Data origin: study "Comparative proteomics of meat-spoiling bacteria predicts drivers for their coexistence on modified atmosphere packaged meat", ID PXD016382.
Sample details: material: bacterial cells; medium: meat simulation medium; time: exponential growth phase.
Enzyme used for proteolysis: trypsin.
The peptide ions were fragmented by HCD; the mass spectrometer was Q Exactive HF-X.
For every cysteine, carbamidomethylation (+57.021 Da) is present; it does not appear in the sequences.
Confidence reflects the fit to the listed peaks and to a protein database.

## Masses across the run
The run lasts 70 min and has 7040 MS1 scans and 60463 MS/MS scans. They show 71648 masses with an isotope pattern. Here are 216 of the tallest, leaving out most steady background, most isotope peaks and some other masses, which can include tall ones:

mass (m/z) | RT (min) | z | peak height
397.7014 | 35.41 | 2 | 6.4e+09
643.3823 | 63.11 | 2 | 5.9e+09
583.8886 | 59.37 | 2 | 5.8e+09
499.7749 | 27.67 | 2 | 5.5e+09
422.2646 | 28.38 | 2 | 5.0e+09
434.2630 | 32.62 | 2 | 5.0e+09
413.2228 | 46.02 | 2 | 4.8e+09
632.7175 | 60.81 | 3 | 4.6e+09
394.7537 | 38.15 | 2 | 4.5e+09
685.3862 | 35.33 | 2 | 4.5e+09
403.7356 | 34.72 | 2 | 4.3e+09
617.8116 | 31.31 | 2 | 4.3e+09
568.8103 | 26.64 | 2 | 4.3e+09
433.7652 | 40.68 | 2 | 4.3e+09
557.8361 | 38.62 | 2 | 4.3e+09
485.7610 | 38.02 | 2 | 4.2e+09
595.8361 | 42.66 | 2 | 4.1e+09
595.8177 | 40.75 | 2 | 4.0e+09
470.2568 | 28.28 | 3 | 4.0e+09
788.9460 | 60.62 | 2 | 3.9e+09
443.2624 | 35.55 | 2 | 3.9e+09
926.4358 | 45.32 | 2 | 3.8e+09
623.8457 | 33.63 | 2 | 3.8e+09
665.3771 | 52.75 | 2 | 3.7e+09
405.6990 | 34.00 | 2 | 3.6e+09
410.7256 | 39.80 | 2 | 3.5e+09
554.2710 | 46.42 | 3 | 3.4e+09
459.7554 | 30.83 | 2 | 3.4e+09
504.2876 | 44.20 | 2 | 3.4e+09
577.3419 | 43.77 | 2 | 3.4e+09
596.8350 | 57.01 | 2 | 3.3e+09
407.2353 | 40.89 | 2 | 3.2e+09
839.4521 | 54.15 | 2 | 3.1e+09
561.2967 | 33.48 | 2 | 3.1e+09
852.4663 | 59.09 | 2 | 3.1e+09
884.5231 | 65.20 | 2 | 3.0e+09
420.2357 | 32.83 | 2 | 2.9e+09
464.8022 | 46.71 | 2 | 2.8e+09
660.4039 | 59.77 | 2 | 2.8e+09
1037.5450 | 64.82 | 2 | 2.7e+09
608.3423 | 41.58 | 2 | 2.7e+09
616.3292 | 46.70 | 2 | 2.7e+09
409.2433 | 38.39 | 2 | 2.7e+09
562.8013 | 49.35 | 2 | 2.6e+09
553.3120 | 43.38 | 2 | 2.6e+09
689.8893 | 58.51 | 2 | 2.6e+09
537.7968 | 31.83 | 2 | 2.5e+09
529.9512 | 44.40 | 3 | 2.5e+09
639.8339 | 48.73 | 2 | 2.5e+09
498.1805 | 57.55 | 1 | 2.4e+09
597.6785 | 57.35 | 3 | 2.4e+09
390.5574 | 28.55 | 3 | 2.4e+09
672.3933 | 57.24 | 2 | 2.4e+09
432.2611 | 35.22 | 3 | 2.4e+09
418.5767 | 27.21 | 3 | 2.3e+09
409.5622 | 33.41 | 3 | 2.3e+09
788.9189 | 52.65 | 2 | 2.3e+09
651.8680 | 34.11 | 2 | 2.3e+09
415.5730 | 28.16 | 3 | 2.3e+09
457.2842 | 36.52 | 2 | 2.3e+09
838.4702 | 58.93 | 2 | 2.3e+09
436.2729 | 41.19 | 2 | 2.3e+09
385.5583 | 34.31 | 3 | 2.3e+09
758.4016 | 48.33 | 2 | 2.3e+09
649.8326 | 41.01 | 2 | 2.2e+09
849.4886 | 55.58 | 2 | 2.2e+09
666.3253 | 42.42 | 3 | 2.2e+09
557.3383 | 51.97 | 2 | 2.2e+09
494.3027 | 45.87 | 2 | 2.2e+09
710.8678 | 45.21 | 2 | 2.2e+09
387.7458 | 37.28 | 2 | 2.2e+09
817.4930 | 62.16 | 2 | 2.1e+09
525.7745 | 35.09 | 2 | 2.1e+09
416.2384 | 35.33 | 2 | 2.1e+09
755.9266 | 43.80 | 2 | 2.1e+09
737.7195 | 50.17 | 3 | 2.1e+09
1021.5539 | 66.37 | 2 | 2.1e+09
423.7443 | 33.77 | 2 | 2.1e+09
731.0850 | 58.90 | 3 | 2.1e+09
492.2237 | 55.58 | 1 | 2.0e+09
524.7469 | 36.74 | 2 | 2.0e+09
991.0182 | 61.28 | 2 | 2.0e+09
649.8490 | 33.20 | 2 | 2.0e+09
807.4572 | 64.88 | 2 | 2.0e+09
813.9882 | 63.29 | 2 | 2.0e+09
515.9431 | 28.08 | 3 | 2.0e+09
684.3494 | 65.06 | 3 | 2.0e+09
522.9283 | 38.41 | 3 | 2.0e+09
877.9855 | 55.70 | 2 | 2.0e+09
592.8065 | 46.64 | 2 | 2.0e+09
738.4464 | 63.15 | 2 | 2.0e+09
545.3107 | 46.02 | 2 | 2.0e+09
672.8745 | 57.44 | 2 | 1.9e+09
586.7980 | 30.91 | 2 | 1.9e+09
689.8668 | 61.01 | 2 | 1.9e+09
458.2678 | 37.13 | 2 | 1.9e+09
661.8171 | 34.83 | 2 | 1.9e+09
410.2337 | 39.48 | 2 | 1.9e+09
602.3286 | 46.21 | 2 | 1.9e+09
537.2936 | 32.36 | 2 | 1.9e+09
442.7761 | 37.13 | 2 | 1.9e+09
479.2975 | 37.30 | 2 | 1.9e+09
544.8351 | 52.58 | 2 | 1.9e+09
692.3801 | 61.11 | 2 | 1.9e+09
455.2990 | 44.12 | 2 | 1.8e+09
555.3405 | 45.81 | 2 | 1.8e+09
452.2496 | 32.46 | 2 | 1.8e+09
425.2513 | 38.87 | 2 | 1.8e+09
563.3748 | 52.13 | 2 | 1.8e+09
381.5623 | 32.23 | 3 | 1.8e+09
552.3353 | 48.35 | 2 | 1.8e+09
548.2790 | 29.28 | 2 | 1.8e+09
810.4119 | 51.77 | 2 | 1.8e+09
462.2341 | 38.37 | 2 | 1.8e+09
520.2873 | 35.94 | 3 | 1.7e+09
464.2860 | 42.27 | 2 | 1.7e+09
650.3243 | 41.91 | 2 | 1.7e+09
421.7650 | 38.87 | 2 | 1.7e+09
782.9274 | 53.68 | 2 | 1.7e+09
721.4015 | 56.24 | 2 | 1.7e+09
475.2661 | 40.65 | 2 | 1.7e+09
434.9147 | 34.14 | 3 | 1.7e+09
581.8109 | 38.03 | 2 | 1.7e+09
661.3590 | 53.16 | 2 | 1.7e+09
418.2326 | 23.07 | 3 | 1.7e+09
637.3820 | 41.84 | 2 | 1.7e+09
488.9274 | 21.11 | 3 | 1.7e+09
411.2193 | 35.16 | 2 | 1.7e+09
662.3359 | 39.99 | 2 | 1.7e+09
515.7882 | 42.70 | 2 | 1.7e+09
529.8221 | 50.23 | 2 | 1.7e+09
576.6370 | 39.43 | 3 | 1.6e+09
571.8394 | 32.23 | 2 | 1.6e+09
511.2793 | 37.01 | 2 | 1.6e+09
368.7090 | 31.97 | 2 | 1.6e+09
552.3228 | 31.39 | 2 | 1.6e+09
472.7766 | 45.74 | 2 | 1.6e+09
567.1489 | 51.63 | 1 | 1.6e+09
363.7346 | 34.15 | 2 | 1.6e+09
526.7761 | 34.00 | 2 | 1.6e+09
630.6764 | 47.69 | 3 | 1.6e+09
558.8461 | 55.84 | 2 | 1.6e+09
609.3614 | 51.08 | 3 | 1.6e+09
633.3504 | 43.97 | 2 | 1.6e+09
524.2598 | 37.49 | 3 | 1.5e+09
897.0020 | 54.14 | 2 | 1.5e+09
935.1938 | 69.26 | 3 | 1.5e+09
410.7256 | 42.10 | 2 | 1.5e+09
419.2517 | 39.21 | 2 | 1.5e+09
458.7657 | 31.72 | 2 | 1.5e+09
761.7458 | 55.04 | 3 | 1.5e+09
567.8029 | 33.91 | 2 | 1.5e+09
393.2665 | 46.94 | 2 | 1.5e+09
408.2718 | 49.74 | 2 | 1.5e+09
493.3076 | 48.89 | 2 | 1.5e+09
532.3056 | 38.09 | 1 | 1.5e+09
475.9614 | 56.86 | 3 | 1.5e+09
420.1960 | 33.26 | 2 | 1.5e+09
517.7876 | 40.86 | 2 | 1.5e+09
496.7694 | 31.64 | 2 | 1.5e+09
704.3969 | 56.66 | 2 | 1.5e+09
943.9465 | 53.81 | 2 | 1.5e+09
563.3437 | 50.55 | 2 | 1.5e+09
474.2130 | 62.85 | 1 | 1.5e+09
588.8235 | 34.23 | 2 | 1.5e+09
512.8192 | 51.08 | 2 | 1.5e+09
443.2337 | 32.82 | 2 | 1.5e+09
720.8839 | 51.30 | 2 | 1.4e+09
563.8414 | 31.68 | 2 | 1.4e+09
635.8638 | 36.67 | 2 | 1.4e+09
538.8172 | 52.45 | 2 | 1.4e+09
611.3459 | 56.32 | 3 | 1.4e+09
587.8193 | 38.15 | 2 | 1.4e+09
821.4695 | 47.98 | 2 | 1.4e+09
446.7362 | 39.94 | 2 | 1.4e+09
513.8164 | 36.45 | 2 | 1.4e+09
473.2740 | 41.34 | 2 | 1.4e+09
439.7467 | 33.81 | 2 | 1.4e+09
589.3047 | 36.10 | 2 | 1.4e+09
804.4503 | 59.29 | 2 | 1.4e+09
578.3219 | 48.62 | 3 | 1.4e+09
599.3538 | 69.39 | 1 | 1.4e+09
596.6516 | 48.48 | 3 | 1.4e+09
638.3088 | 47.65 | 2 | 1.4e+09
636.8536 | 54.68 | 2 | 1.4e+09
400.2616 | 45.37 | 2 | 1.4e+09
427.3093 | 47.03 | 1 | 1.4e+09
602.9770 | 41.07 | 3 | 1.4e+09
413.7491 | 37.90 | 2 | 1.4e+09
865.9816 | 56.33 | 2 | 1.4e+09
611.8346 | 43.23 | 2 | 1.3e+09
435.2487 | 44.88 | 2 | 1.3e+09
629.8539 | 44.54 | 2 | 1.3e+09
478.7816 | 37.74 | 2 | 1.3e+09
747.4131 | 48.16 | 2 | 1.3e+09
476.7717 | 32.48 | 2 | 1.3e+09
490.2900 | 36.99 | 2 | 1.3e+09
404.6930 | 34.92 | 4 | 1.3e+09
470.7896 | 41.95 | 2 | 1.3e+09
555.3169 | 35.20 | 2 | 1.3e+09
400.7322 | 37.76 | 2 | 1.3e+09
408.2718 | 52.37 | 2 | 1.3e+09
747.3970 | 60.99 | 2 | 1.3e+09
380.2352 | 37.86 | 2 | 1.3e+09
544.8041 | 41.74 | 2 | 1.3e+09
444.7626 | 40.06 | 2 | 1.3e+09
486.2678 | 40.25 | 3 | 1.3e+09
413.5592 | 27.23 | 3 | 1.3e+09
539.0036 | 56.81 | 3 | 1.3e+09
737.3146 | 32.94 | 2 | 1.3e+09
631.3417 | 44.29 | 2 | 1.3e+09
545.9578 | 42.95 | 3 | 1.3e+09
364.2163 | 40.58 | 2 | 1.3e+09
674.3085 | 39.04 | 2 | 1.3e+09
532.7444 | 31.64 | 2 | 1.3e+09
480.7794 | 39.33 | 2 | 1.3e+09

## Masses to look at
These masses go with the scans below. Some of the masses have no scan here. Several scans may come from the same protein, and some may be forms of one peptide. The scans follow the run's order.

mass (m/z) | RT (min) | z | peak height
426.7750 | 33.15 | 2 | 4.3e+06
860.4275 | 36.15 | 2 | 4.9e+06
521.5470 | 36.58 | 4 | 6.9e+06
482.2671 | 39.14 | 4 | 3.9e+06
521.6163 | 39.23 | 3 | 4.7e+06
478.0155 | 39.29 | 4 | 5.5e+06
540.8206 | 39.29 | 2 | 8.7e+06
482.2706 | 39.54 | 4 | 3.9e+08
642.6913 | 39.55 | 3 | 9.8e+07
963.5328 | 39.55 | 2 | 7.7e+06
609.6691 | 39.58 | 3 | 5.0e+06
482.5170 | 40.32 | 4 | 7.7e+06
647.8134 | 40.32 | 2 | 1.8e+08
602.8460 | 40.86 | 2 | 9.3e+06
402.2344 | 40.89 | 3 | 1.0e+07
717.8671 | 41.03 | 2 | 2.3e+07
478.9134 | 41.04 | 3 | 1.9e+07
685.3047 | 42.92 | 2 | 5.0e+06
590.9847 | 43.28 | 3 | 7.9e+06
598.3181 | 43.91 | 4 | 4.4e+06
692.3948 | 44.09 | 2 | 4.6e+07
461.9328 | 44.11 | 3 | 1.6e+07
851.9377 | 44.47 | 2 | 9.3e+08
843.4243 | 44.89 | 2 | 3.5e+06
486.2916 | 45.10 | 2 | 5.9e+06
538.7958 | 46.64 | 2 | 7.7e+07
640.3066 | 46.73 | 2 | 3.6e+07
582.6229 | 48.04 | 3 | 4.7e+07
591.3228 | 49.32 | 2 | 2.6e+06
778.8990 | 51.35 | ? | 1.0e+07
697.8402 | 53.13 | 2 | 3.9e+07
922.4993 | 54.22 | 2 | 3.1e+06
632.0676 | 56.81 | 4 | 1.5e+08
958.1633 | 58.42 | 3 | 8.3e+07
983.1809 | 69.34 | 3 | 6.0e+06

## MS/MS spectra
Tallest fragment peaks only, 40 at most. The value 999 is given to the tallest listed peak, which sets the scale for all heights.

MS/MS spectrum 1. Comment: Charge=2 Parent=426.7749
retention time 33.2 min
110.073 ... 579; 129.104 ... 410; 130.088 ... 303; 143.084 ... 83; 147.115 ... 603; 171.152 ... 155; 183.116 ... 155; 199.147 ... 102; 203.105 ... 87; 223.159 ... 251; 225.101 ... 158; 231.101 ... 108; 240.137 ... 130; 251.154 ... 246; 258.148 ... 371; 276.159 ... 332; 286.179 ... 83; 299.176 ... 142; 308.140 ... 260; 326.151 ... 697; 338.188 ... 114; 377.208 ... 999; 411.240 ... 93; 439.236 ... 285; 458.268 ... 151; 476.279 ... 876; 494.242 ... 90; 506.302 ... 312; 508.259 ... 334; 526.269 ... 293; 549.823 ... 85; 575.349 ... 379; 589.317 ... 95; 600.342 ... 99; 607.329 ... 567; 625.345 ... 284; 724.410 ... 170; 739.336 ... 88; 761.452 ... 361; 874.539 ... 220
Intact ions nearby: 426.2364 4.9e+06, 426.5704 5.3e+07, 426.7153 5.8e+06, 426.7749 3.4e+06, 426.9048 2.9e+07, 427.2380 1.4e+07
Fragment ions:
110.073 → imm. H
130.088 → y1-17
147.115 → y1
223.159 → a2
251.154 → b2
258.148 → y2-17
Sequence: HLTLIQK
Chance of being right: 70%
Also possible: nothing close
From: LysR family transcriptional regulator (CNY62_05625, A0A1D2KJQ2), if the peptide is right

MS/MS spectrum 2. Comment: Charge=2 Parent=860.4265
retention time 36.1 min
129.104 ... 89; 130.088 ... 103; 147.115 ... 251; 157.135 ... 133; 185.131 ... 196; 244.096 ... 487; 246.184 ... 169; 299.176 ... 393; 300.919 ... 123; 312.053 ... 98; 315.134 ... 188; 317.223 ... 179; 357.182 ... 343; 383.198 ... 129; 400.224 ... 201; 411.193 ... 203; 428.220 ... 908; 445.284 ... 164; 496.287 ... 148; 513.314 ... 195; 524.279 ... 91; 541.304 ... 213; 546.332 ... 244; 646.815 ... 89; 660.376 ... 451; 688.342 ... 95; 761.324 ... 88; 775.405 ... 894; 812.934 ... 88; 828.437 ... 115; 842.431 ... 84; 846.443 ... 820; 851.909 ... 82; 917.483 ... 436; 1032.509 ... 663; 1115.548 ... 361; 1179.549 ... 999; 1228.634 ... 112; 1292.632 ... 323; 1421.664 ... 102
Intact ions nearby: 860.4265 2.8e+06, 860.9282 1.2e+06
Fragment ions:
129.104 → y1-18
130.088 → y1-17
147.115 → y1
157.135 → a2
185.131 → b2
244.096 → int. NE
246.184 → y2
299.176 → b3
315.134 → int. ANE
317.223 → y3
357.182 → int. NEI
400.224 → a4
411.193 → b4-17
428.220 → b4
445.284 → y5
513.314 → a5
524.279 → b5-17
541.304 → b5
546.332 → y6
646.815 → y13^2+
660.376 → y7
688.342 → b6
775.405 → y8
828.437 → y9-18
846.443 → y9
851.909 → p-17^2+
917.483 → y10
1032.509 → y11
1115.548 → y12-64
1179.549 → y12
1228.634 → y13-64
1292.632 → y13
1421.664 → y14
Sequence: LANEIM(ox)DAAN(deam)NTGAAVK
Chance of being right: 95%
Also possible: nothing close
From: Small ribosomal subunit protein uS7 (rpsG, A0A1D2LJ94)

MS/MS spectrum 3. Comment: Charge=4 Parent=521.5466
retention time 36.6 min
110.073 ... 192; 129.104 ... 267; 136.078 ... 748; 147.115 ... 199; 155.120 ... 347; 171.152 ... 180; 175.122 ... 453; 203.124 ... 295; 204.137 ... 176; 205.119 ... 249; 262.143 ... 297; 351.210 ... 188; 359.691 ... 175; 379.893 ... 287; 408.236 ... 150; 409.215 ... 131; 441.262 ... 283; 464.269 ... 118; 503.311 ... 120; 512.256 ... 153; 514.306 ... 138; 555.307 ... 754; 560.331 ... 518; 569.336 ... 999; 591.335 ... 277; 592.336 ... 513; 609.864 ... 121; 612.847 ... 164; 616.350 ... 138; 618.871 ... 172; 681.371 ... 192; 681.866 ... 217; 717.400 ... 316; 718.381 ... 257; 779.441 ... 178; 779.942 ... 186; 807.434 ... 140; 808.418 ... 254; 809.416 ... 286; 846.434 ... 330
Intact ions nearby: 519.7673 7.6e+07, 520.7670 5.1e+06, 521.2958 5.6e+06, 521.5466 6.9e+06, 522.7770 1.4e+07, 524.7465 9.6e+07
Fragment ions:
136.078 → imm. Y
175.122 → y1
359.691 → b7^2+
379.893 → y9^3+
441.262 → b5
464.269 → y7^2+
555.307 → b6
560.331 → y9-18^2+
569.336 → y9^2+
609.864 → y10-18^2+
618.871 → y10^2+
718.381 → b7
846.434 → b8
Sequence: RVGGANYQVPIEVRPDRR via the M+1 peak
Chance of being right: 90%
Also possible: nothing close
From: Small ribosomal subunit protein uS7 (rpsG, A0A1D2LJ94)

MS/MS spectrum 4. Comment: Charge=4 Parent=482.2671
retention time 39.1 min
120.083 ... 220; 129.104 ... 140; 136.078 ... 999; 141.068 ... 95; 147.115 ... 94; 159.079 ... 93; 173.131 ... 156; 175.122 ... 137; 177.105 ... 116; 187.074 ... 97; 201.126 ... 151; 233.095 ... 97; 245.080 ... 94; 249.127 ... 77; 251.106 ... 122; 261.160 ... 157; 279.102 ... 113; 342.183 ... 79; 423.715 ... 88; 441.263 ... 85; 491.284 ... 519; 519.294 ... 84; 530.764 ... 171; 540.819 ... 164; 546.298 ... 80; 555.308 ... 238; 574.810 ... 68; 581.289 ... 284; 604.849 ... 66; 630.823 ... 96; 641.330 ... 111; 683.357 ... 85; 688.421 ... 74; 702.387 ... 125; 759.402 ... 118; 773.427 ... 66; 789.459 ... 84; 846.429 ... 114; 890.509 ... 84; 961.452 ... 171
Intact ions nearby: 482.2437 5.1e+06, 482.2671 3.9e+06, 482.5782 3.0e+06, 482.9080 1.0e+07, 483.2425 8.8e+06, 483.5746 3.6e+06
Fragment ions:
120.083 → b2-17^2+
136.078 → imm. Y
175.122 → y1
177.105 → b4-17^2+
441.263 → b5
491.284 → y8^2+
540.819 → y9^2+
555.308 → b6
604.849 → y10^2+
846.429 → b8
Sequence: RVGGANYQVPIEVRPDR
Chance of being right: 90%
Also possible: nothing close
From: Small ribosomal subunit protein uS7 (rpsG, A0A1D2LJ94)

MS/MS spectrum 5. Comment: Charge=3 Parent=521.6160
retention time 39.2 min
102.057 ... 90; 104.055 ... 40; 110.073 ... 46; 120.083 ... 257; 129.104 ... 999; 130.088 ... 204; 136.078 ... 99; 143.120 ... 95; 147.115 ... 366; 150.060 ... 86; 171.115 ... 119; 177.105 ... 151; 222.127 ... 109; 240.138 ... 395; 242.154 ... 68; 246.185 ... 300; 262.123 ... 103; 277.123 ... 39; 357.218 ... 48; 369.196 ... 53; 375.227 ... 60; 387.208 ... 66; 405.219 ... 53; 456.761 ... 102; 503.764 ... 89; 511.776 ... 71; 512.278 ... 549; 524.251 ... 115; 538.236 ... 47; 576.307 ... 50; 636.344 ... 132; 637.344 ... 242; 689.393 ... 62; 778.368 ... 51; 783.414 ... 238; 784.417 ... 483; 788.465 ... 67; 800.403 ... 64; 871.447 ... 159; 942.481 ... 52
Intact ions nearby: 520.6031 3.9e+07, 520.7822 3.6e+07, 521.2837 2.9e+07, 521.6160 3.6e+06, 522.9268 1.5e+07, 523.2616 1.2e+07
Fragment ions:
130.088 → y1-17
147.115 → y1
576.307 → y5
636.344 → y12-17^2+
689.393 → y6
788.465 → y7
Sequence: GSENSSLVVLDADKK via the M+1 peak
Chance of being right: 75%
Also possible: nothing close
From: Penicillin-binding transpeptidase domain-containing protein (BTBSAS_150067, A0A1D2KUQ2), if the peptide is right

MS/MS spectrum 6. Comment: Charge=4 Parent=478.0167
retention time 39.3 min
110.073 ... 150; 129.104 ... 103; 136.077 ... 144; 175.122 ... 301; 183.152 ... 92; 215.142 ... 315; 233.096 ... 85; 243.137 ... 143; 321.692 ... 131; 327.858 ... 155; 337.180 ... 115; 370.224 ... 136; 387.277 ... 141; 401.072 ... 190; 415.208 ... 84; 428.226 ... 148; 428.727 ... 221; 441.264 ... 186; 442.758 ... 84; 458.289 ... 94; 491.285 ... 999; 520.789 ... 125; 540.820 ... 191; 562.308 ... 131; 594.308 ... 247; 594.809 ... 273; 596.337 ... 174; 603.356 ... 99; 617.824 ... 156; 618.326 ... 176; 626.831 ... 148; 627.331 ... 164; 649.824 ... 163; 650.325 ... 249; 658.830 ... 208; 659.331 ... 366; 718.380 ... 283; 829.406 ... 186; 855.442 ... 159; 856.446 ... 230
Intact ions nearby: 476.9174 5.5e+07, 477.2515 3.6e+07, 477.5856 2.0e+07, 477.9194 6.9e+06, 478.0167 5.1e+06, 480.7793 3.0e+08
Compared with scan 4, the neutral mass is about 17.00 Da lighter. The peaks in common include scan 4's b5, y1, y8^2+ and y9^2+. Moved by the same mass, divided by the ion's charge: that scan's y10^2+ to 596.337.
Fragment ions:
136.077 → imm. Y
175.122 → y1
321.692 → y5^2+
327.858 → y8^3+
370.224 → b4
415.208 → b8^2+
441.264 → b5
442.758 → y7^2+
491.285 → y8^2+
540.820 → y9^2+
596.337 → y10^2+
718.380 → b7
829.406 → b8
Sequence: RVGGANYQ(-nh3)VPIEVRPDR
Chance of being right: 70%
Also possible: nothing close
From: Small ribosomal subunit protein uS7 (rpsG, A0A1D2LJ94), if the peptide is right

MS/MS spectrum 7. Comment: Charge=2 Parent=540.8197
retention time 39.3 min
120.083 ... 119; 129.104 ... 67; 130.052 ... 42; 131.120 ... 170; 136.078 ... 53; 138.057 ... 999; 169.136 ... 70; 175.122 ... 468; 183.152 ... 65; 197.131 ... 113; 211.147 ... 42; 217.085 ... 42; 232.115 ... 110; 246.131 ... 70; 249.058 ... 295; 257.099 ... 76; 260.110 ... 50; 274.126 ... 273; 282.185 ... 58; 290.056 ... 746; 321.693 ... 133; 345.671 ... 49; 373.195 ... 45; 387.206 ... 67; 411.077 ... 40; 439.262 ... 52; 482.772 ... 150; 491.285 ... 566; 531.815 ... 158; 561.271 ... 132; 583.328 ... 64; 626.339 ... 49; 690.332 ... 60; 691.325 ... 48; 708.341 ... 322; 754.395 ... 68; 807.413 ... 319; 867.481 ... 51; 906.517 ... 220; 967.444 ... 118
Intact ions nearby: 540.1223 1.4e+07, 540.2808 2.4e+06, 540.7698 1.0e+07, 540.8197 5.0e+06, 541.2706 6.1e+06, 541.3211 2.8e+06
Fragment ions:
169.136 → a2
175.122 → y1
197.131 → b2
321.693 → y5^2+
387.206 → y3
439.262 → b4
482.772 → y8-17^2+
491.285 → y8^2+
531.815 → p-18^2+
754.395 → y6-17
867.481 → y7-17
906.517 → b8
Sequence: VPIEVRPDR
Chance of being right: 98%
Also possible: nothing close
From: Small ribosomal subunit protein uS7 (rpsG, A0A1D2LJ94)

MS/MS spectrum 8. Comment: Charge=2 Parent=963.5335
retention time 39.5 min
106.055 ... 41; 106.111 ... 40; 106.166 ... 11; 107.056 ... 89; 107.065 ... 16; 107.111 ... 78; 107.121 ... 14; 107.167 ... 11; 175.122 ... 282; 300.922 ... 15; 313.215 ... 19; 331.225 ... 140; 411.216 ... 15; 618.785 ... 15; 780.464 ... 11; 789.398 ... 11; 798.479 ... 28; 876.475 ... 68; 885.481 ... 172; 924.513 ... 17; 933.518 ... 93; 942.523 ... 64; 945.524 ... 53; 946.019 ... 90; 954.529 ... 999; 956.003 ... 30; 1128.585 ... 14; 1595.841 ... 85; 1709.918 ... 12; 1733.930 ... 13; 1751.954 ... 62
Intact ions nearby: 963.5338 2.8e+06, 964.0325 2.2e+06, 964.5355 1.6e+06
Fragment ions:
175.122 → y1
313.215 → y2-18
331.225 → y2
780.464 → y6-18
789.398 → b8
798.479 → y6
876.475 → b16^2+
885.481 → y15^2+
954.529 → p-18^2+
1128.585 → b11
1595.841 → b15
1733.930 → b16-18
1751.954 → y15-18
Sequence: VGGANYQVPIEVRPDRR
Chance of being right: 90%
Also possible: nothing close
From: Small ribosomal subunit protein uS7 (rpsG, A0A1D2LJ94)

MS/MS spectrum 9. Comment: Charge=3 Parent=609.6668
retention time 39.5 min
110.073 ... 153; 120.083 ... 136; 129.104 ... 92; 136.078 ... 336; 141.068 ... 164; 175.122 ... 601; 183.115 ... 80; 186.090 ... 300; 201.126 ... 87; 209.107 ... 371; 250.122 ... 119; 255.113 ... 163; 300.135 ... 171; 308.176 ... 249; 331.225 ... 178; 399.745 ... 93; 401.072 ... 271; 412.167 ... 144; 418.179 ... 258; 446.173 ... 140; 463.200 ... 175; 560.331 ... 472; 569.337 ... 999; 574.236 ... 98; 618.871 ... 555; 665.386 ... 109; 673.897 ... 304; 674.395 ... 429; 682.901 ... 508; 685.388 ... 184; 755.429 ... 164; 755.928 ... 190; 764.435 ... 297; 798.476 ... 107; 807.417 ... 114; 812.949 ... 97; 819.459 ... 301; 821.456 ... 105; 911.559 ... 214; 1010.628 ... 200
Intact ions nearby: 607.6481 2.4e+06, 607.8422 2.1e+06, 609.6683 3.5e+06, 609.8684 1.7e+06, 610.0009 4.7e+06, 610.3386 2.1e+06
Against scan 8, the neutral mass is about 99.07 Da lighter. The two peak together, so the shorter may have broken off the longer in the ion source. Recurring here: scan 8's y1, y2 and y6.
Fragment ions:
136.078 → imm. Y
175.122 → y1
186.090 → b3
300.135 → b4
331.225 → y2
399.745 → y6^2+
446.173 → b5-17
463.200 → b5
560.331 → y9-18^2+
569.337 → y9^2+
574.236 → b6-17
618.871 → y10^2+
673.897 → y11-18^2+
674.395 → y11-18^2+ isotope
682.901 → y11^2+
755.429 → y12-18^2+
755.928 → y12-17^2+
764.435 → y12^2+
798.476 → y6
812.949 → y13-17^2+
821.456 → y13^2+
Sequence: GGANYQVPIEVRPDRR
Chance of being right: 99%
Also possible: nothing close
From: Small ribosomal subunit protein uS7 (rpsG, A0A1D2LJ94)

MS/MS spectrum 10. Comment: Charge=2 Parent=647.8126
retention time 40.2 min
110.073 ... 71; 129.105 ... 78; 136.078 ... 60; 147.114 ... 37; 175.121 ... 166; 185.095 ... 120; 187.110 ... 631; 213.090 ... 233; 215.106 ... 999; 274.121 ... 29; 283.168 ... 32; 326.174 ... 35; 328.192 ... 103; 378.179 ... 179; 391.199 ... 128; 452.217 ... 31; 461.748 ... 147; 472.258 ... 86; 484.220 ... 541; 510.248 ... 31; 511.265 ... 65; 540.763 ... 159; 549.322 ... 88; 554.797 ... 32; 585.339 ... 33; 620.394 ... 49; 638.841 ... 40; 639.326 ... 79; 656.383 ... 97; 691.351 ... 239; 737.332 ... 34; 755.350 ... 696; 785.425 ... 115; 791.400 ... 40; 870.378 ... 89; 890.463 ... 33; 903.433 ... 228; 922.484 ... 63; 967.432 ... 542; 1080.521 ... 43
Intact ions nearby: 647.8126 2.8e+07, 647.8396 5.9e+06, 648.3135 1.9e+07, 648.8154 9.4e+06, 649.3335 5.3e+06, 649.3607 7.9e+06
Fragment ions:
129.105 → y1-18
136.078 → imm. Y
147.114 → y1
185.095 → int. PD-28
187.110 → a2
213.090 → int. PD
215.106 → b2
326.174 → int. LPD
328.192 → b3
378.179 → y6^2+
452.217 → y8-64^2+
484.220 → y8^2+
540.763 → y9^2+
691.351 → y6-64
737.332 → y6-18
755.350 → y6
870.378 → y7
903.433 → y8-64
967.432 → y8
1080.521 → y9
Sequence: DVLPDPM(ox)YNSK
Chance of being right: 99%
Also possible: nothing close
From: Small ribosomal subunit protein uS7 (rpsG, A0A1D2LJ94)

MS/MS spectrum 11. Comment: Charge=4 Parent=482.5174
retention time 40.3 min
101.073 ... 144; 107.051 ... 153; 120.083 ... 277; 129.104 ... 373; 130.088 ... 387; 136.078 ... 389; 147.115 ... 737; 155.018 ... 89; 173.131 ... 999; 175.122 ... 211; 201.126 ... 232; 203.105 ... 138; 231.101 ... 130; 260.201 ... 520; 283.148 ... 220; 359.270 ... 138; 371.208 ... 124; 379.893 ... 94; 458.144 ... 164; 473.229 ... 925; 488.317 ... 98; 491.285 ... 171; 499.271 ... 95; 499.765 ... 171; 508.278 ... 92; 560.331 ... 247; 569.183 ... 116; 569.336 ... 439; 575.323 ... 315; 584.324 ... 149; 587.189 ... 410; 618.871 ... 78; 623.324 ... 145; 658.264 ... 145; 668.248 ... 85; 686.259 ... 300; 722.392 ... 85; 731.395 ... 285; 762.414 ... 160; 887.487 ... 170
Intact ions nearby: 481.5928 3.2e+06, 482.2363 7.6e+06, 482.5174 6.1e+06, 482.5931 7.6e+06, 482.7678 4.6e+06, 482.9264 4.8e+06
Fragment ions: nothing assigned
Sequence: unknown

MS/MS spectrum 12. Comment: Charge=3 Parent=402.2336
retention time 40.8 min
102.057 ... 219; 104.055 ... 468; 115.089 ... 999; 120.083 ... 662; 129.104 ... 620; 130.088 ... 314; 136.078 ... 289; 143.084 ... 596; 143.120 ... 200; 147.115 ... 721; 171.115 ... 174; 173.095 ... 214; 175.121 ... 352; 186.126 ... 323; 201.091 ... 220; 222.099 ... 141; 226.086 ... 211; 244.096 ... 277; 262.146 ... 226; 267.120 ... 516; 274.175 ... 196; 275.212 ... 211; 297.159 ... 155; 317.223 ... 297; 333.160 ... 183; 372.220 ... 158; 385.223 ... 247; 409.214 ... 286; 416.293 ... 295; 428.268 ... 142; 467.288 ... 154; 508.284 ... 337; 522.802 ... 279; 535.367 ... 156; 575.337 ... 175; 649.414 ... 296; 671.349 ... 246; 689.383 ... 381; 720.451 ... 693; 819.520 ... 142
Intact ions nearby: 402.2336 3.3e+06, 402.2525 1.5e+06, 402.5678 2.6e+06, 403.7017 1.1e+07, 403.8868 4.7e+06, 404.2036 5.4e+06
Fragment ions:
102.057 → imm. E
115.089 → a2
120.083 → imm. F
129.104 → y1-18
130.088 → y1-17
143.084 → b2
143.120 → int. VA-28
147.115 → y1
171.115 → int. VA
173.095 → int. AE-28
201.091 → int. AE
226.086 → int. EN-18
244.096 → int. EN
275.212 → y2
333.160 → int. ANF
467.288 → y8^2+
522.802 → y9-18^2+
535.367 → y4
649.414 → y5
720.451 → y6
819.520 → y7
Sequence: AAENVANFLKK
Chance of being right: 99%
Also possible: nothing close
From: Single-stranded DNA-binding protein (ssbA, A0A1D2M051)
Apparently also in the isolation window: LRGTFNVVAVK (3+, m/z 401.92): y3 317.223, y4 416.293, b4 428.268, b5 575.337, b6 689.383

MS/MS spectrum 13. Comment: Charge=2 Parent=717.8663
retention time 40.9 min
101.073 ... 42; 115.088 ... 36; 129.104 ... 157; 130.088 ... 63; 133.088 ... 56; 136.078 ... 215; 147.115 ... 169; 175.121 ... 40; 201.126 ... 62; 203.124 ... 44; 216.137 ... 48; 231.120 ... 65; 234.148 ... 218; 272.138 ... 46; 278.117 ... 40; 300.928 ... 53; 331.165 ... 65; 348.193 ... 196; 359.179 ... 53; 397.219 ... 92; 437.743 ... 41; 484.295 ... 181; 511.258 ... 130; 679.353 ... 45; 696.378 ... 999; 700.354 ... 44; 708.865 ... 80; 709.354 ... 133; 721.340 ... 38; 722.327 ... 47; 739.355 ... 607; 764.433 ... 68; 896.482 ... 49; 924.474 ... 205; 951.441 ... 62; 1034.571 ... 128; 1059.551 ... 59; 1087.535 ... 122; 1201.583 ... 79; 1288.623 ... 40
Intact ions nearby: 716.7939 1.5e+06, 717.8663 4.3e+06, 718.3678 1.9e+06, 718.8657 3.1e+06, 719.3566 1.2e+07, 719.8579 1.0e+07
Fragment ions:
129.104 → y1-18
130.088 → y1-17
136.078 → imm. Y
147.115 → y1
216.137 → y2-18
234.148 → y2
272.138 → b2
278.117 → int. YN
331.165 → y3-17
348.193 → y3
397.219 → b7^2+
484.295 → b4
511.258 → y4
679.353 → b6-17
696.378 → b6
708.865 → p-18^2+
709.354 → p-17^2+
721.340 → y6-18
722.327 → y6-17
739.355 → y6
896.482 → a8
924.474 → b8
951.441 → y8
1059.551 → a9
1087.535 → b9
1201.583 → b10
1288.623 → b11
Sequence: RDVLPDPMYNSK
Chance of being right: 99%
Also possible: nothing close
From: Small ribosomal subunit protein uS7 (rpsG, A0A1D2LJ94)

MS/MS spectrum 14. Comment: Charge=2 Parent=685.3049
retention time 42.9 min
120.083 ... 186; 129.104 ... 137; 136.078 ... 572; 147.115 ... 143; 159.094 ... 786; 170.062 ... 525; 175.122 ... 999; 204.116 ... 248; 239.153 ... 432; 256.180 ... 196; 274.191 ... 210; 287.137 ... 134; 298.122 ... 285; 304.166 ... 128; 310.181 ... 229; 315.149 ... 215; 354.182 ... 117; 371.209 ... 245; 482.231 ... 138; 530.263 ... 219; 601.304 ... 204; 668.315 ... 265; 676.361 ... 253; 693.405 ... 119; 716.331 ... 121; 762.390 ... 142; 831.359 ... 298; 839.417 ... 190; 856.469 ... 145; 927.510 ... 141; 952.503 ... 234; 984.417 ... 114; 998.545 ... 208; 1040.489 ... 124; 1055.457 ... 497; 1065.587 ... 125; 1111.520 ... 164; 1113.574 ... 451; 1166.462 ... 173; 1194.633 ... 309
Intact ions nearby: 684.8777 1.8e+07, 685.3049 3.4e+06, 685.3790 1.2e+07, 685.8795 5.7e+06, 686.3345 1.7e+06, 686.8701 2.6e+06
Fragment ions:
129.104 → y1-18
136.078 → imm. Y
147.115 → y1
159.094 → imm. W
298.122 → b2-17
310.181 → y2
315.149 → b2
482.231 → y4
668.315 → y5
984.417 → y8
1055.457 → y9
Sequence: WQANSDWGDYK
Chance of being right: 99%
Also possible: nothing close
From: Penicillin-binding transpeptidase domain-containing protein (BTBSAS_150067, A0A1D2KUQ2)
Apparently also in the isolation window: VRDAAYYIIER (2+, m/z 684.88): y1 175.122, b2 256.180, y2 304.166, b3 371.209, y5 693.405, b7 839.417, y6 856.469, y7 927.510, b8 952.503, y8 998.545, b9 1065.587, y9 1113.574, b10 1194.633

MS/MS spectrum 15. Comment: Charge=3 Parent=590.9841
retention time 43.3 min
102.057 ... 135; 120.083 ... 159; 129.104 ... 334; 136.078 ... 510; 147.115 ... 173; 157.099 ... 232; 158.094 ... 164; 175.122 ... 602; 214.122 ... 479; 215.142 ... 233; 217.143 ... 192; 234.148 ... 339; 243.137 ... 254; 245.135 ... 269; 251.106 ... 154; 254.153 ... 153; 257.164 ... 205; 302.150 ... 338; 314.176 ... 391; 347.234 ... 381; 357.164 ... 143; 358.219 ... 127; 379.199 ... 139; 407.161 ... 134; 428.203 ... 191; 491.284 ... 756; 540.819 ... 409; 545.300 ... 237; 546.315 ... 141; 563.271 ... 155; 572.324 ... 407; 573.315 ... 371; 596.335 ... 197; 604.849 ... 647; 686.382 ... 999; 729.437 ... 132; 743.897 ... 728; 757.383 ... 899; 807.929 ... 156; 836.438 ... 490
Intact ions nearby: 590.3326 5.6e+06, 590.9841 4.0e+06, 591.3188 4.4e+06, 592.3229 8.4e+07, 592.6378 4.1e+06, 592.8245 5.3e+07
Relative to scan 4, this peptide measures about 155.11 Da lighter. The peaks in common include scan 4's y1, y8^2+, y9^2+ and y10^2+.
Fragment ions:
102.057 → imm. E
129.104 → a2
136.078 → imm. Y
157.099 → b2
158.094 → y1-17
175.122 → y1
214.122 → b3
215.142 → int. IE-28
243.137 → int. IE
407.161 → int. N(deam)YQ
491.284 → y8^2+
540.819 → y9^2+
596.335 → y10-17^2+
604.849 → y10^2+
686.382 → y11^2+
743.897 → y12^2+
807.929 → y14^2+
836.438 → y15^2+
Sequence: VGGAN(deam)YQVPIEVRPDR
Chance of being right: 99%
Also possible: nothing close
From: Small ribosomal subunit protein uS7 (rpsG, A0A1D2LJ94)

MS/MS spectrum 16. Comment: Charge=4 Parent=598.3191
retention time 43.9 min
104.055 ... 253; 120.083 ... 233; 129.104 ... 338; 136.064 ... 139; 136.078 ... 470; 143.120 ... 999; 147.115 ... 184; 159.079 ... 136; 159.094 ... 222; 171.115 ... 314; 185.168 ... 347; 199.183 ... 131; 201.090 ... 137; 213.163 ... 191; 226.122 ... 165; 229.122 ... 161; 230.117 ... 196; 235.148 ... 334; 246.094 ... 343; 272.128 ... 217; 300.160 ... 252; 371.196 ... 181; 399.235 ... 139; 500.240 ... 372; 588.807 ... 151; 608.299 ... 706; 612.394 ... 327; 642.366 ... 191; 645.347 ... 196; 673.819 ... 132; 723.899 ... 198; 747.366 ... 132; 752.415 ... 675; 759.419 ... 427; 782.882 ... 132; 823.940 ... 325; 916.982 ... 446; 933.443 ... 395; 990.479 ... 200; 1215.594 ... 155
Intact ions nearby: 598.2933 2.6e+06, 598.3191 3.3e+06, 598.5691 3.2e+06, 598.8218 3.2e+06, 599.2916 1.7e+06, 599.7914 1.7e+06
Fragment ions:
136.078 → imm. Y
143.120 → a2
159.094 → imm. W
171.115 → b2
612.394 → y5
642.366 → y11^2+
723.899 → y12^2+
759.419 → y13^2+
823.940 → y14^2+
916.982 → y15^2+
Sequence: GLSATQWEAYNDADKKPLLNR
Chance of being right: 90%
Also possible: nothing close
From: Penicillin-binding transpeptidase domain-containing protein (BTBSAS_150067, A0A1D2KUQ2)

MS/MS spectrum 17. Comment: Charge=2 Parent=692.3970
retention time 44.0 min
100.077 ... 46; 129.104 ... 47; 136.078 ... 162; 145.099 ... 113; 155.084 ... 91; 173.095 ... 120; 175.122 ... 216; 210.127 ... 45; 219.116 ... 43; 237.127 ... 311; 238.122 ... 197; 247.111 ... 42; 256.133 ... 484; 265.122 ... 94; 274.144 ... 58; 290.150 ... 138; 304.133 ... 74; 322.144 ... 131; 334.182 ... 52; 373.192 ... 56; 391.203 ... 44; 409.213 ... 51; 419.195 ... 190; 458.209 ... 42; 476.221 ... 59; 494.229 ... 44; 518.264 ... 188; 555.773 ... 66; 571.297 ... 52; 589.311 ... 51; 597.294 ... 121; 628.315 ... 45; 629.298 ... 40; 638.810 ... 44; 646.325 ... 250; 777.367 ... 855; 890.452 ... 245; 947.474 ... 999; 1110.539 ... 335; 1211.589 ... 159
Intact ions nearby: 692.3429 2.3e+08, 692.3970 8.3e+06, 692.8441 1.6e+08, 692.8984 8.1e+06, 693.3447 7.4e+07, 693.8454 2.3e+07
Fragment ions:
136.078 → imm. Y
256.133 → b3-17
Sequence: GKSQAILYSAFAK
Chance of being right: 60%
Also possible: nothing close
From: Small ribosomal subunit protein uS7 (rpsG, A0A1D2LJ94), if the peptide is right

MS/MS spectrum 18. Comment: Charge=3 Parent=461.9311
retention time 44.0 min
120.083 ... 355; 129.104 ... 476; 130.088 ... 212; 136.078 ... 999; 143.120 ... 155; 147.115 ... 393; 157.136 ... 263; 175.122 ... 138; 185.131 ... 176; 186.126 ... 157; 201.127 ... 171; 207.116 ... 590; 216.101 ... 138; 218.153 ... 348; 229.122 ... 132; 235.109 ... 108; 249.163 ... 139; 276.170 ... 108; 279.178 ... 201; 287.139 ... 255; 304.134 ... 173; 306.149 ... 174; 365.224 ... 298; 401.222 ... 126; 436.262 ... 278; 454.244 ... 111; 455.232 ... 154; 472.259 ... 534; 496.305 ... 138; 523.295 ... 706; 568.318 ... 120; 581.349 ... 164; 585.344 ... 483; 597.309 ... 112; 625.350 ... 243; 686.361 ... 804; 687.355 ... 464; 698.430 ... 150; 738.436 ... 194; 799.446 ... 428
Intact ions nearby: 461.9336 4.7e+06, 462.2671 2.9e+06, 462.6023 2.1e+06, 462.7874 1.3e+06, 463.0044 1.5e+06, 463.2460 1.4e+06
Fragment ions:
120.083 → imm. F
129.104 → y1-18
130.088 → y1-17
136.078 → imm. Y
147.115 → y1
157.136 → int. AI-28
185.131 → int. AI
186.126 → b2
201.127 → y2-17
216.101 → int. SQ
218.153 → y2
287.139 → int. SQA
306.149 → int. SAF
365.224 → y3
401.222 → b4
436.262 → y4
454.244 → b5-18
455.232 → b5-17
472.259 → b5
523.295 → y5
568.318 → b6-17
585.344 → b6
686.361 → y6
698.430 → b7
799.446 → y7
Sequence: GKSQAILYSAFAK
Chance of being right: 99%
Also possible: nothing close
From: Small ribosomal subunit protein uS7 (rpsG, A0A1D2LJ94)

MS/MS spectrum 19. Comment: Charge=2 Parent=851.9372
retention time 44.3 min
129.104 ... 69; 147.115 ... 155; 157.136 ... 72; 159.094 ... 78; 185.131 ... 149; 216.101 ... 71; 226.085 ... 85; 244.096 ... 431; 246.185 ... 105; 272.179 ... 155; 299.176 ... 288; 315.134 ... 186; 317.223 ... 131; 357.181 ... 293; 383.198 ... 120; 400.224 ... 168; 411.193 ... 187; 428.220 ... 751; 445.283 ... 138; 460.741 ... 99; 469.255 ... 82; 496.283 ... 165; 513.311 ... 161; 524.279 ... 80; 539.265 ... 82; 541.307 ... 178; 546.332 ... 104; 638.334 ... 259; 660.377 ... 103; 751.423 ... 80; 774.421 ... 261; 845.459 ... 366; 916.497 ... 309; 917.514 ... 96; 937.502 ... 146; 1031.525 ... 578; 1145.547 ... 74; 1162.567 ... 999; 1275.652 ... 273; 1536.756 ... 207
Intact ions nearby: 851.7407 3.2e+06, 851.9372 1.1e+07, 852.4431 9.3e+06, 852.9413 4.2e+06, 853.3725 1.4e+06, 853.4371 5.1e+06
Against scan 2, this peptide measures about 16.98 Da lighter. Shared peaks include scan 2's b4, b5, y1, y2, y3, y5, y6 and y7. Shifted by that mass, divided by the ion's charge: scan 2's y12 to 1162.567, y13 to 1275.652, y13^2+ to 638.334.
Fragment ions:
129.104 → y1-18
147.115 → y1
157.136 → a2
185.131 → b2
216.101 → int. NT
226.085 → int. NE-18
244.096 → int. NE
246.185 → y2
299.176 → b3
315.134 → int. ANE
317.223 → y3
357.181 → int. NEI
400.224 → a4
411.193 → b4-17
428.220 → b4
445.283 → y5
513.311 → a5
524.279 → b5-17
541.307 → b5
546.332 → y6
638.334 → y13^2+
660.377 → y7
774.421 → y8
845.459 → y9
916.497 → y10
1031.525 → y11
1145.547 → y12-17
1162.567 → y12
1275.652 → y13
Sequence: LANEIMDAANNTGAAVK
Chance of being right: 99%
Also possible: nothing close
From: Small ribosomal subunit protein uS7 (rpsG, A0A1D2LJ94)

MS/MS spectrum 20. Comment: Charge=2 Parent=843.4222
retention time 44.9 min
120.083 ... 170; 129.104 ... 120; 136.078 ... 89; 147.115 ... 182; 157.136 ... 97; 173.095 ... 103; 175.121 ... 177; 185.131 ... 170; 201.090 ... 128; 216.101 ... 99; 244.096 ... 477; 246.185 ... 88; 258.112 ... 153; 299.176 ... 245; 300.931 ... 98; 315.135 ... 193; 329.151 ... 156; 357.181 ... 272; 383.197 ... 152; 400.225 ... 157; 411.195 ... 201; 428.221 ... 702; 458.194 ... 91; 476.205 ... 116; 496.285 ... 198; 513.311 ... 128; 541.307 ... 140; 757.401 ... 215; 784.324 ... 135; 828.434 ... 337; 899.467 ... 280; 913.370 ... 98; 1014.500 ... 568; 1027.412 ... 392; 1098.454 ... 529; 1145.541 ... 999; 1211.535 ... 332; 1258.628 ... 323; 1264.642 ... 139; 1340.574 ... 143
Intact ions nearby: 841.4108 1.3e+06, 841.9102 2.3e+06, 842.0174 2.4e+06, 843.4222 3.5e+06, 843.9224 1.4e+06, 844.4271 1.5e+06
Fragment ions:
129.104 → y1-18
147.115 → y1
157.136 → a2
185.131 → b2
216.101 → int. NE-28
244.096 → int. NE
246.185 → y2
258.112 → int. DAA
299.176 → b3
315.135 → int. ANE
357.181 → int. NEI
400.225 → a4
411.195 → b4-17
428.221 → b4
513.311 → a5
541.307 → b5
757.401 → y8
828.434 → y9
899.467 → y10
1014.500 → y11
1145.541 → y12
1258.628 → y13
Sequence: LANEIMDAANN(-nh3)TGAAVK
Chance of being right: 35%
Also possible: LANEIMDAAN(-nh3)NTGAAVK (35%)
These differ only in where the modification sits.
From: Small ribosomal subunit protein uS7 (rpsG, A0A1D2LJ94), if the peptide is right

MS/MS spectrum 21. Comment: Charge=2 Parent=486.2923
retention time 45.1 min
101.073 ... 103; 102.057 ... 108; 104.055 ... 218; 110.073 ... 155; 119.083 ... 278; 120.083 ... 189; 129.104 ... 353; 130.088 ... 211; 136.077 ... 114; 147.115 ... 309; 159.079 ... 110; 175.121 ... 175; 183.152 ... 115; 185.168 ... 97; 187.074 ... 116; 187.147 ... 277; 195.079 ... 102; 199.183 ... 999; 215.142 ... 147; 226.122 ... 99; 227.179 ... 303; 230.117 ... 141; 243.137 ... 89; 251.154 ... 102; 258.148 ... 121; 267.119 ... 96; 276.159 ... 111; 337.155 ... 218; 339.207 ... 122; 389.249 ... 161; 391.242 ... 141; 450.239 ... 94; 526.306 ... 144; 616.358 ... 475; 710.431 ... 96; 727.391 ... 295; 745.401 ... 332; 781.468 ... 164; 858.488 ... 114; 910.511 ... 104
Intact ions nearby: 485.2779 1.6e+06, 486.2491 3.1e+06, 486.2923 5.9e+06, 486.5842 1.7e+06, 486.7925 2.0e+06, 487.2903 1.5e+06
Fragment ions:
101.073 → imm. Q
102.057 → imm. E
104.055 → imm. M
129.104 → y1-18
130.088 → y1-17
147.115 → y1
199.183 → a2
215.142 → int. IE-28
226.122 → int. PQ
227.179 → b2
243.137 → int. IE
339.207 → int. PQL
391.242 → y3
616.358 → y5
727.391 → y6-18
745.401 → y6
858.488 → y7
Sequence: LIEPQLMK
Chance of being right: 99%
Also possible: nothing close
From: Penicillin-binding transpeptidase domain-containing protein (BTBSAS_150067, A0A1D2KUQ2)

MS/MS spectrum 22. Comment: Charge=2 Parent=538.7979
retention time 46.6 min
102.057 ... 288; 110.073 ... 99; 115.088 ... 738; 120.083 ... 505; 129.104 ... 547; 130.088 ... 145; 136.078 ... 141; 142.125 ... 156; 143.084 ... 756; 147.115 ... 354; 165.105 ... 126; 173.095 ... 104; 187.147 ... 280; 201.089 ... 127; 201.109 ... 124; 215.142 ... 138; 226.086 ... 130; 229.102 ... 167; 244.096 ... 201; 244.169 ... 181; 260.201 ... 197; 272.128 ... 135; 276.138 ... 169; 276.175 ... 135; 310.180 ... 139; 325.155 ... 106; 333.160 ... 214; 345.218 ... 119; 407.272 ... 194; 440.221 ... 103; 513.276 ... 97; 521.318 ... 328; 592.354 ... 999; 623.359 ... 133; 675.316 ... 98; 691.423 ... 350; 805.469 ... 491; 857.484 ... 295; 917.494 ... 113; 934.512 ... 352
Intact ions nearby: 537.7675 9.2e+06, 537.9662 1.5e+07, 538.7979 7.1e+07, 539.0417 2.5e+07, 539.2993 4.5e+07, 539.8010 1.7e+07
Against scan 12, the neutral mass is about 128.10 Da lighter. Recurring here: that scan's b2 and y1. Moved by the same mass: that scan's y4 to 407.272 (y3 here), y5 to 521.318 (y4 here), y6 to 592.354 (y5 here), y7 to 691.423 (y6 here).
Fragment ions:
102.057 → imm. E
115.088 → a2
120.083 → imm. F
129.104 → y1-18
130.088 → y1-17
143.084 → b2
147.115 → y1
173.095 → int. AE-28
201.089 → int. AE
226.086 → int. EN-18
244.096 → int. EN
260.201 → y2
272.128 → b3
333.160 → int. ANF
407.272 → y3
521.318 → y4
592.354 → y5
691.423 → y6
805.469 → y7
917.494 → y8-17
934.512 → y8
Sequence: AAENVANFLK
Chance of being right: 99%
Also possible: nothing close
From: Single-stranded DNA-binding protein (ssbA, A0A1D2M051)

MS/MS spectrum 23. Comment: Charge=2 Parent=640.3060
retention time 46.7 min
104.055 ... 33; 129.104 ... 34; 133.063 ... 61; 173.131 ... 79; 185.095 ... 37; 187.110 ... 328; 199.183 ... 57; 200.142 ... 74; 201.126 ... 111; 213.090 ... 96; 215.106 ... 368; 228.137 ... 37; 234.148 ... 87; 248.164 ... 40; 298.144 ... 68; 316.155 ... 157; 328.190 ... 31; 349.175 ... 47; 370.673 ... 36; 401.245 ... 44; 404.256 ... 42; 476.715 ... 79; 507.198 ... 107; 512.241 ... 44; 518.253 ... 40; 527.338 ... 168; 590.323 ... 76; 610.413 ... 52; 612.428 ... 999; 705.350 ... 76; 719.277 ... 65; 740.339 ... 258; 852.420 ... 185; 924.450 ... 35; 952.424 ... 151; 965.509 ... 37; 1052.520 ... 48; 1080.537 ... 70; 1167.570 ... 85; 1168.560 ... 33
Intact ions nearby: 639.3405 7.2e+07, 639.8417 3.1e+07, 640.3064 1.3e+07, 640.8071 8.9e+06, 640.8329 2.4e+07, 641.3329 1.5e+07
Compared with scan 10, the neutral mass is about 15.01 Da lighter. Shared peaks include scan 10's b2 and b3. Shifted by that mass, divided by the ion's charge: scan 10's y6 to 740.339, y6^2+ to 370.673, y8 to 952.424, y8^2+ to 476.715.
Fragment ions:
104.055 → imm. M
129.104 → y1-18
187.110 → a2
215.106 → b2
234.148 → y2
328.190 → b3
349.175 → y3
370.673 → y6^2+
476.715 → y8^2+
507.198 → int. DPMY
512.241 → y4
719.277 → int. PDPMYN(deam)
740.339 → y6
952.424 → y8
Sequence: DVLPDPMYN(deam)SK
Chance of being right: 99%
Also possible: nothing close
From: Small ribosomal subunit protein uS7 (rpsG, A0A1D2LJ94)

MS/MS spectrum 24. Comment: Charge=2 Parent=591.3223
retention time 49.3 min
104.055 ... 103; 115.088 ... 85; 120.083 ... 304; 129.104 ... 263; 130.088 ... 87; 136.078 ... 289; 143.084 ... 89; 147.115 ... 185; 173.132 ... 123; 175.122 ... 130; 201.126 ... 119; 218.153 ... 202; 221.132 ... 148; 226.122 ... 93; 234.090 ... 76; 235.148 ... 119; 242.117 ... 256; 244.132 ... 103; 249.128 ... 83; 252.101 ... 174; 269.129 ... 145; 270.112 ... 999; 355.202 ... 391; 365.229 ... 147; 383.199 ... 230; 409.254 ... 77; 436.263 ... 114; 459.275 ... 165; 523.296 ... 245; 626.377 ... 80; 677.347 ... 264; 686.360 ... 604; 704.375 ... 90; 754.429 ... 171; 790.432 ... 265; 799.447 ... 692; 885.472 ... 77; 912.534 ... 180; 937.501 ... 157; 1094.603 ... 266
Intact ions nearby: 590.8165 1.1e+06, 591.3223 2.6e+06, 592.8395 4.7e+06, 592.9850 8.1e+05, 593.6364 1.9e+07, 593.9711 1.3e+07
Against scan 18, this peptide measures about 202.14 Da lighter. Recurring here: scan 18's y1, y2, y4, y5, y6 and y7. Shifted by that mass: that scan's b5 to 270.112 (b3 here), b6 to 383.199 (b4 here).
Fragment ions:
120.083 → imm. F
129.104 → y1-18
130.088 → y1-17
136.078 → imm. Y
147.115 → y1
201.126 → y2-17
218.153 → y2
242.117 → a3
252.101 → b3-18
270.112 → b3
355.202 → a4
383.199 → b4
409.254 → int. Q(-nh3)AIL
436.263 → y4
523.296 → y5
686.360 → y6
799.447 → y7
912.534 → y8
1094.603 → y10
Sequence: SQ(-nh3)AILYSAFAK
Chance of being right: 70%
Also possible: nothing close
From: Small ribosomal subunit protein uS7 (rpsG, A0A1D2LJ94), if the peptide is right

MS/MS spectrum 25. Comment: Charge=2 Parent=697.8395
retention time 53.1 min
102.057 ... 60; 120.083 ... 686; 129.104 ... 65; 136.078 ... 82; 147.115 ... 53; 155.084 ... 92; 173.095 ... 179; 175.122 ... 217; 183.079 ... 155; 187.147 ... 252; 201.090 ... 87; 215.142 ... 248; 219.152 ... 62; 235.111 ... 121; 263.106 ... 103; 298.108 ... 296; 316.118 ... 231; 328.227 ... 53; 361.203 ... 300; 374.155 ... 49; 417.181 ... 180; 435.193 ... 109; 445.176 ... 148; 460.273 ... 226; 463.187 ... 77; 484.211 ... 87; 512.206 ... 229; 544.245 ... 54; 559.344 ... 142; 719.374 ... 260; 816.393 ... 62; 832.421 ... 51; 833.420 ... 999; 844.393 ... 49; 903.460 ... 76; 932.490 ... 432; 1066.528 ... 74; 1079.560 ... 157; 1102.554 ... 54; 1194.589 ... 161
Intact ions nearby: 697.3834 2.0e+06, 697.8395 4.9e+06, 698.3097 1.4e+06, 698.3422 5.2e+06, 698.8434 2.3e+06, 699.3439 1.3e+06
Fragment ions:
102.057 → a1
120.083 → imm. F
173.095 → a2
175.122 → y1
183.079 → b2-18
201.090 → b2
235.111 → int. DF-28
263.106 → int. DF
298.108 → b3-18
316.118 → b3
361.203 → y2
374.155 → int. VNC
435.193 → a4
445.176 → b4-18
460.273 → y3
463.187 → b4
544.245 → b5-18
559.344 → y4
719.374 → y5
816.393 → y6-17
833.420 → y6
932.490 → y7
1079.560 → y8
1194.589 → y9
Sequence: EADFVNCVVWR
Chance of being right: 99%
Also possible: nothing close
From: Single-stranded DNA-binding protein (ssbA, A0A1D2M051)

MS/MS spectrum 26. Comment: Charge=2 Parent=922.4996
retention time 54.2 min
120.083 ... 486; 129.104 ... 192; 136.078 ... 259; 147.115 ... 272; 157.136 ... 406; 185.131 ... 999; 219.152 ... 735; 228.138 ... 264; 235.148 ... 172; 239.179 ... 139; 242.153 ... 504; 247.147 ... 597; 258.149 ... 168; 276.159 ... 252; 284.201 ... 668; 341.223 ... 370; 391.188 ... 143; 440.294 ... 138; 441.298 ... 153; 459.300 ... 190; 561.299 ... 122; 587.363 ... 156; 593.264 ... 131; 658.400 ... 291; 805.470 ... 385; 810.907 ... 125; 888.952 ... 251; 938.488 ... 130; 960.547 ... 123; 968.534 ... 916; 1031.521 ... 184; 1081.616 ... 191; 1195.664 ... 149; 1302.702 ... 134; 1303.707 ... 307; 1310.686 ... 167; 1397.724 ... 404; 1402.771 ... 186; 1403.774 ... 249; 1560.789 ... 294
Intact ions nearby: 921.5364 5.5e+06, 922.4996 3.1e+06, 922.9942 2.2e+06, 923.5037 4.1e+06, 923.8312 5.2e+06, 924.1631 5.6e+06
Fragment ions:
120.083 → imm. F
129.104 → y1-18
136.078 → imm. Y
147.115 → y1
157.136 → a2
185.131 → b2
228.138 → int. NI
284.201 → b3
459.300 → y4
587.363 → y5
658.400 → y6
805.470 → y7
968.534 → y8
1081.616 → y9
1195.664 → y10
1310.686 → y11
1397.724 → y12
1560.789 → y13
Sequence: ALVYSDNIYFAQQAIK
Chance of being right: 99%
Also possible: nothing close
From: Penicillin-binding transpeptidase domain-containing protein (BTBSAS_150067, A0A1D2KUQ2)

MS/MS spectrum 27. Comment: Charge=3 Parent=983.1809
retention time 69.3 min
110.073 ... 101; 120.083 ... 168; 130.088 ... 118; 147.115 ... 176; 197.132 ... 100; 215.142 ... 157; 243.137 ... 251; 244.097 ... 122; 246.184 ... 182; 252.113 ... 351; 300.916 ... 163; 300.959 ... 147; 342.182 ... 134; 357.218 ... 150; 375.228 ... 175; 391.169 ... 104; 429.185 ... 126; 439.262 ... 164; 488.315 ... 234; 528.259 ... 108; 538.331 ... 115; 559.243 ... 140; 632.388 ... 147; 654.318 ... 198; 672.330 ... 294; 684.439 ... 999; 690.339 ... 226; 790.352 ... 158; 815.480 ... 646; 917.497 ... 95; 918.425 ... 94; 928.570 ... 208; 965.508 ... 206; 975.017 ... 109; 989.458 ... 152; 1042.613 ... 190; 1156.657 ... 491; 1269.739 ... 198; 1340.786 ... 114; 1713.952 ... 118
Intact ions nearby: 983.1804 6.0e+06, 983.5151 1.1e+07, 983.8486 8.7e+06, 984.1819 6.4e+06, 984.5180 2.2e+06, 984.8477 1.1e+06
Fragment ions:
120.083 → imm. F
130.088 → y1-17
147.115 → y1
197.132 → int. PV
215.142 → a2
243.137 → b2
244.097 → int. DQ
246.184 → y2
342.182 → int. INN
357.218 → y3-18
375.228 → y3
391.169 → int. FDQ
429.185 → int. PAME
439.262 → int. PVLE
488.315 → y4
528.259 → int. PAMEV
538.331 → int. PVLEV
672.330 → b7-18
684.439 → y6
690.339 → b7
815.480 → y7
928.570 → y8
1042.613 → y9
1156.657 → y10
1269.739 → y11
1340.786 → y12
Sequence: IESTTGTPAMEVFDQAINNIMPVLEVK
Chance of being right: 99%
Also possible: nothing close
From: Small ribosomal subunit protein uS7 (rpsG, A0A1D2LJ94)

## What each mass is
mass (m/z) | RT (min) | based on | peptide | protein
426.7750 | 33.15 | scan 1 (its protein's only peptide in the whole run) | HLTLIQK (uncertain) | LysR family transcriptional regulator (A0A1D2KJQ2), if the peptide is right (rests on one peptide)
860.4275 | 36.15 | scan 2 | LANEIM(ox)DAAN(deam)NTGAAVK | rpsG
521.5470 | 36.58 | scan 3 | RVGGANYQVPIEVRPDRR via the M+1 peak | rpsG
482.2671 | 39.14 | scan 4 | RVGGANYQVPIEVRPDR | rpsG
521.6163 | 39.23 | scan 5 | GSENSSLVVLDADKK via the M+1 peak (uncertain) | Penicillin-binding transpeptidase domain-containing protein (A0A1D2KUQ2), if the peptide is right
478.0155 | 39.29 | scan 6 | RVGGANYQ(-nh3)VPIEVRPDR (uncertain) | rpsG, if the peptide is right
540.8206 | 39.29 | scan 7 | VPIEVRPDR | rpsG
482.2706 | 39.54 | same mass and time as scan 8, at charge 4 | VGGANYQVPIEVRPDRR | rpsG
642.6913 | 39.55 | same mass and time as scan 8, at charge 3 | VGGANYQVPIEVRPDRR | rpsG
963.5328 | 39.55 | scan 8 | VGGANYQVPIEVRPDRR | rpsG
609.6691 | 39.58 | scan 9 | GGANYQVPIEVRPDRR | rpsG
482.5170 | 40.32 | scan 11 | unlabelled | -
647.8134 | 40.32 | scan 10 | DVLPDPM(ox)YNSK | rpsG
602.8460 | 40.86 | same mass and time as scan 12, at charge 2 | AAENVANFLKK | ssbA
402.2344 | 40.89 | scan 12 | AAENVANFLKK | ssbA
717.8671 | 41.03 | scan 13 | RDVLPDPMYNSK | rpsG
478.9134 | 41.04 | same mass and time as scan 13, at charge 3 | RDVLPDPMYNSK | rpsG
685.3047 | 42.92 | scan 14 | WQANSDWGDYK | Penicillin-binding transpeptidase domain-containing protein (A0A1D2KUQ2)
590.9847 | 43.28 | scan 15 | VGGAN(deam)YQVPIEVRPDR | rpsG
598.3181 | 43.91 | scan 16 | GLSATQWEAYNDADKKPLLNR | Penicillin-binding transpeptidase domain-containing protein (A0A1D2KUQ2)
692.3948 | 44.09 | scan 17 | GKSQAILYSAFAK (uncertain) | rpsG, if the peptide is right
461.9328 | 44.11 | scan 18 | GKSQAILYSAFAK | rpsG
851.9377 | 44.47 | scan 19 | LANEIMDAANNTGAAVK | rpsG
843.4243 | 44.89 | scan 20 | LANEIMDAANN(-nh3)TGAAVK (only a guess) | rpsG, if the peptide is right
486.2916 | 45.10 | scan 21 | LIEPQLMK | Penicillin-binding transpeptidase domain-containing protein (A0A1D2KUQ2)
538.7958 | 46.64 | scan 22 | AAENVANFLK | ssbA
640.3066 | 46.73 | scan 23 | DVLPDPMYN(deam)SK | rpsG
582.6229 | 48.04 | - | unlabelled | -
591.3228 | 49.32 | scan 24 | SQ(-nh3)AILYSAFAK (uncertain) | rpsG, if the peptide is right
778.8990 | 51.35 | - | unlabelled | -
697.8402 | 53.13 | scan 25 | EADFVNCVVWR | ssbA
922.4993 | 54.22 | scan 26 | ALVYSDNIYFAQQAIK | Penicillin-binding transpeptidase domain-containing protein (A0A1D2KUQ2)
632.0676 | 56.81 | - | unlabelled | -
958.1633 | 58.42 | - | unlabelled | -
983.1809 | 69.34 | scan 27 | IESTTGTPAMEVFDQAINNIMPVLEVK | rpsG

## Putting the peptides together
- Scans 2, 3, 4, 7, 8, 9, 10, 13, 15, 18, 19, 23 and 27: 11 peptides of Small ribosomal subunit protein uS7 (rpsG, A0A1D2LJ94). These scans cover residues 10-21, 37-76, 79-96 and 120-136 of its 156 residues. Scans 6, 17, 20 and 24 may belong here too.
- Scans 12, 22 and 25: 3 peptides of Single-stranded DNA-binding protein (ssbA, A0A1D2M051). These scans cover residues 45-55 and 57-67 of its 179 residues.
- Scans 14, 16, 21 and 26: 4 peptides of Penicillin-binding transpeptidase domain-containing protein (BTBSAS_150067, A0A1D2KUQ2). These scans cover residues 320-340, 378-388, 403-418 and 489-496 of its 604 residues. Scan 5 may belong here too.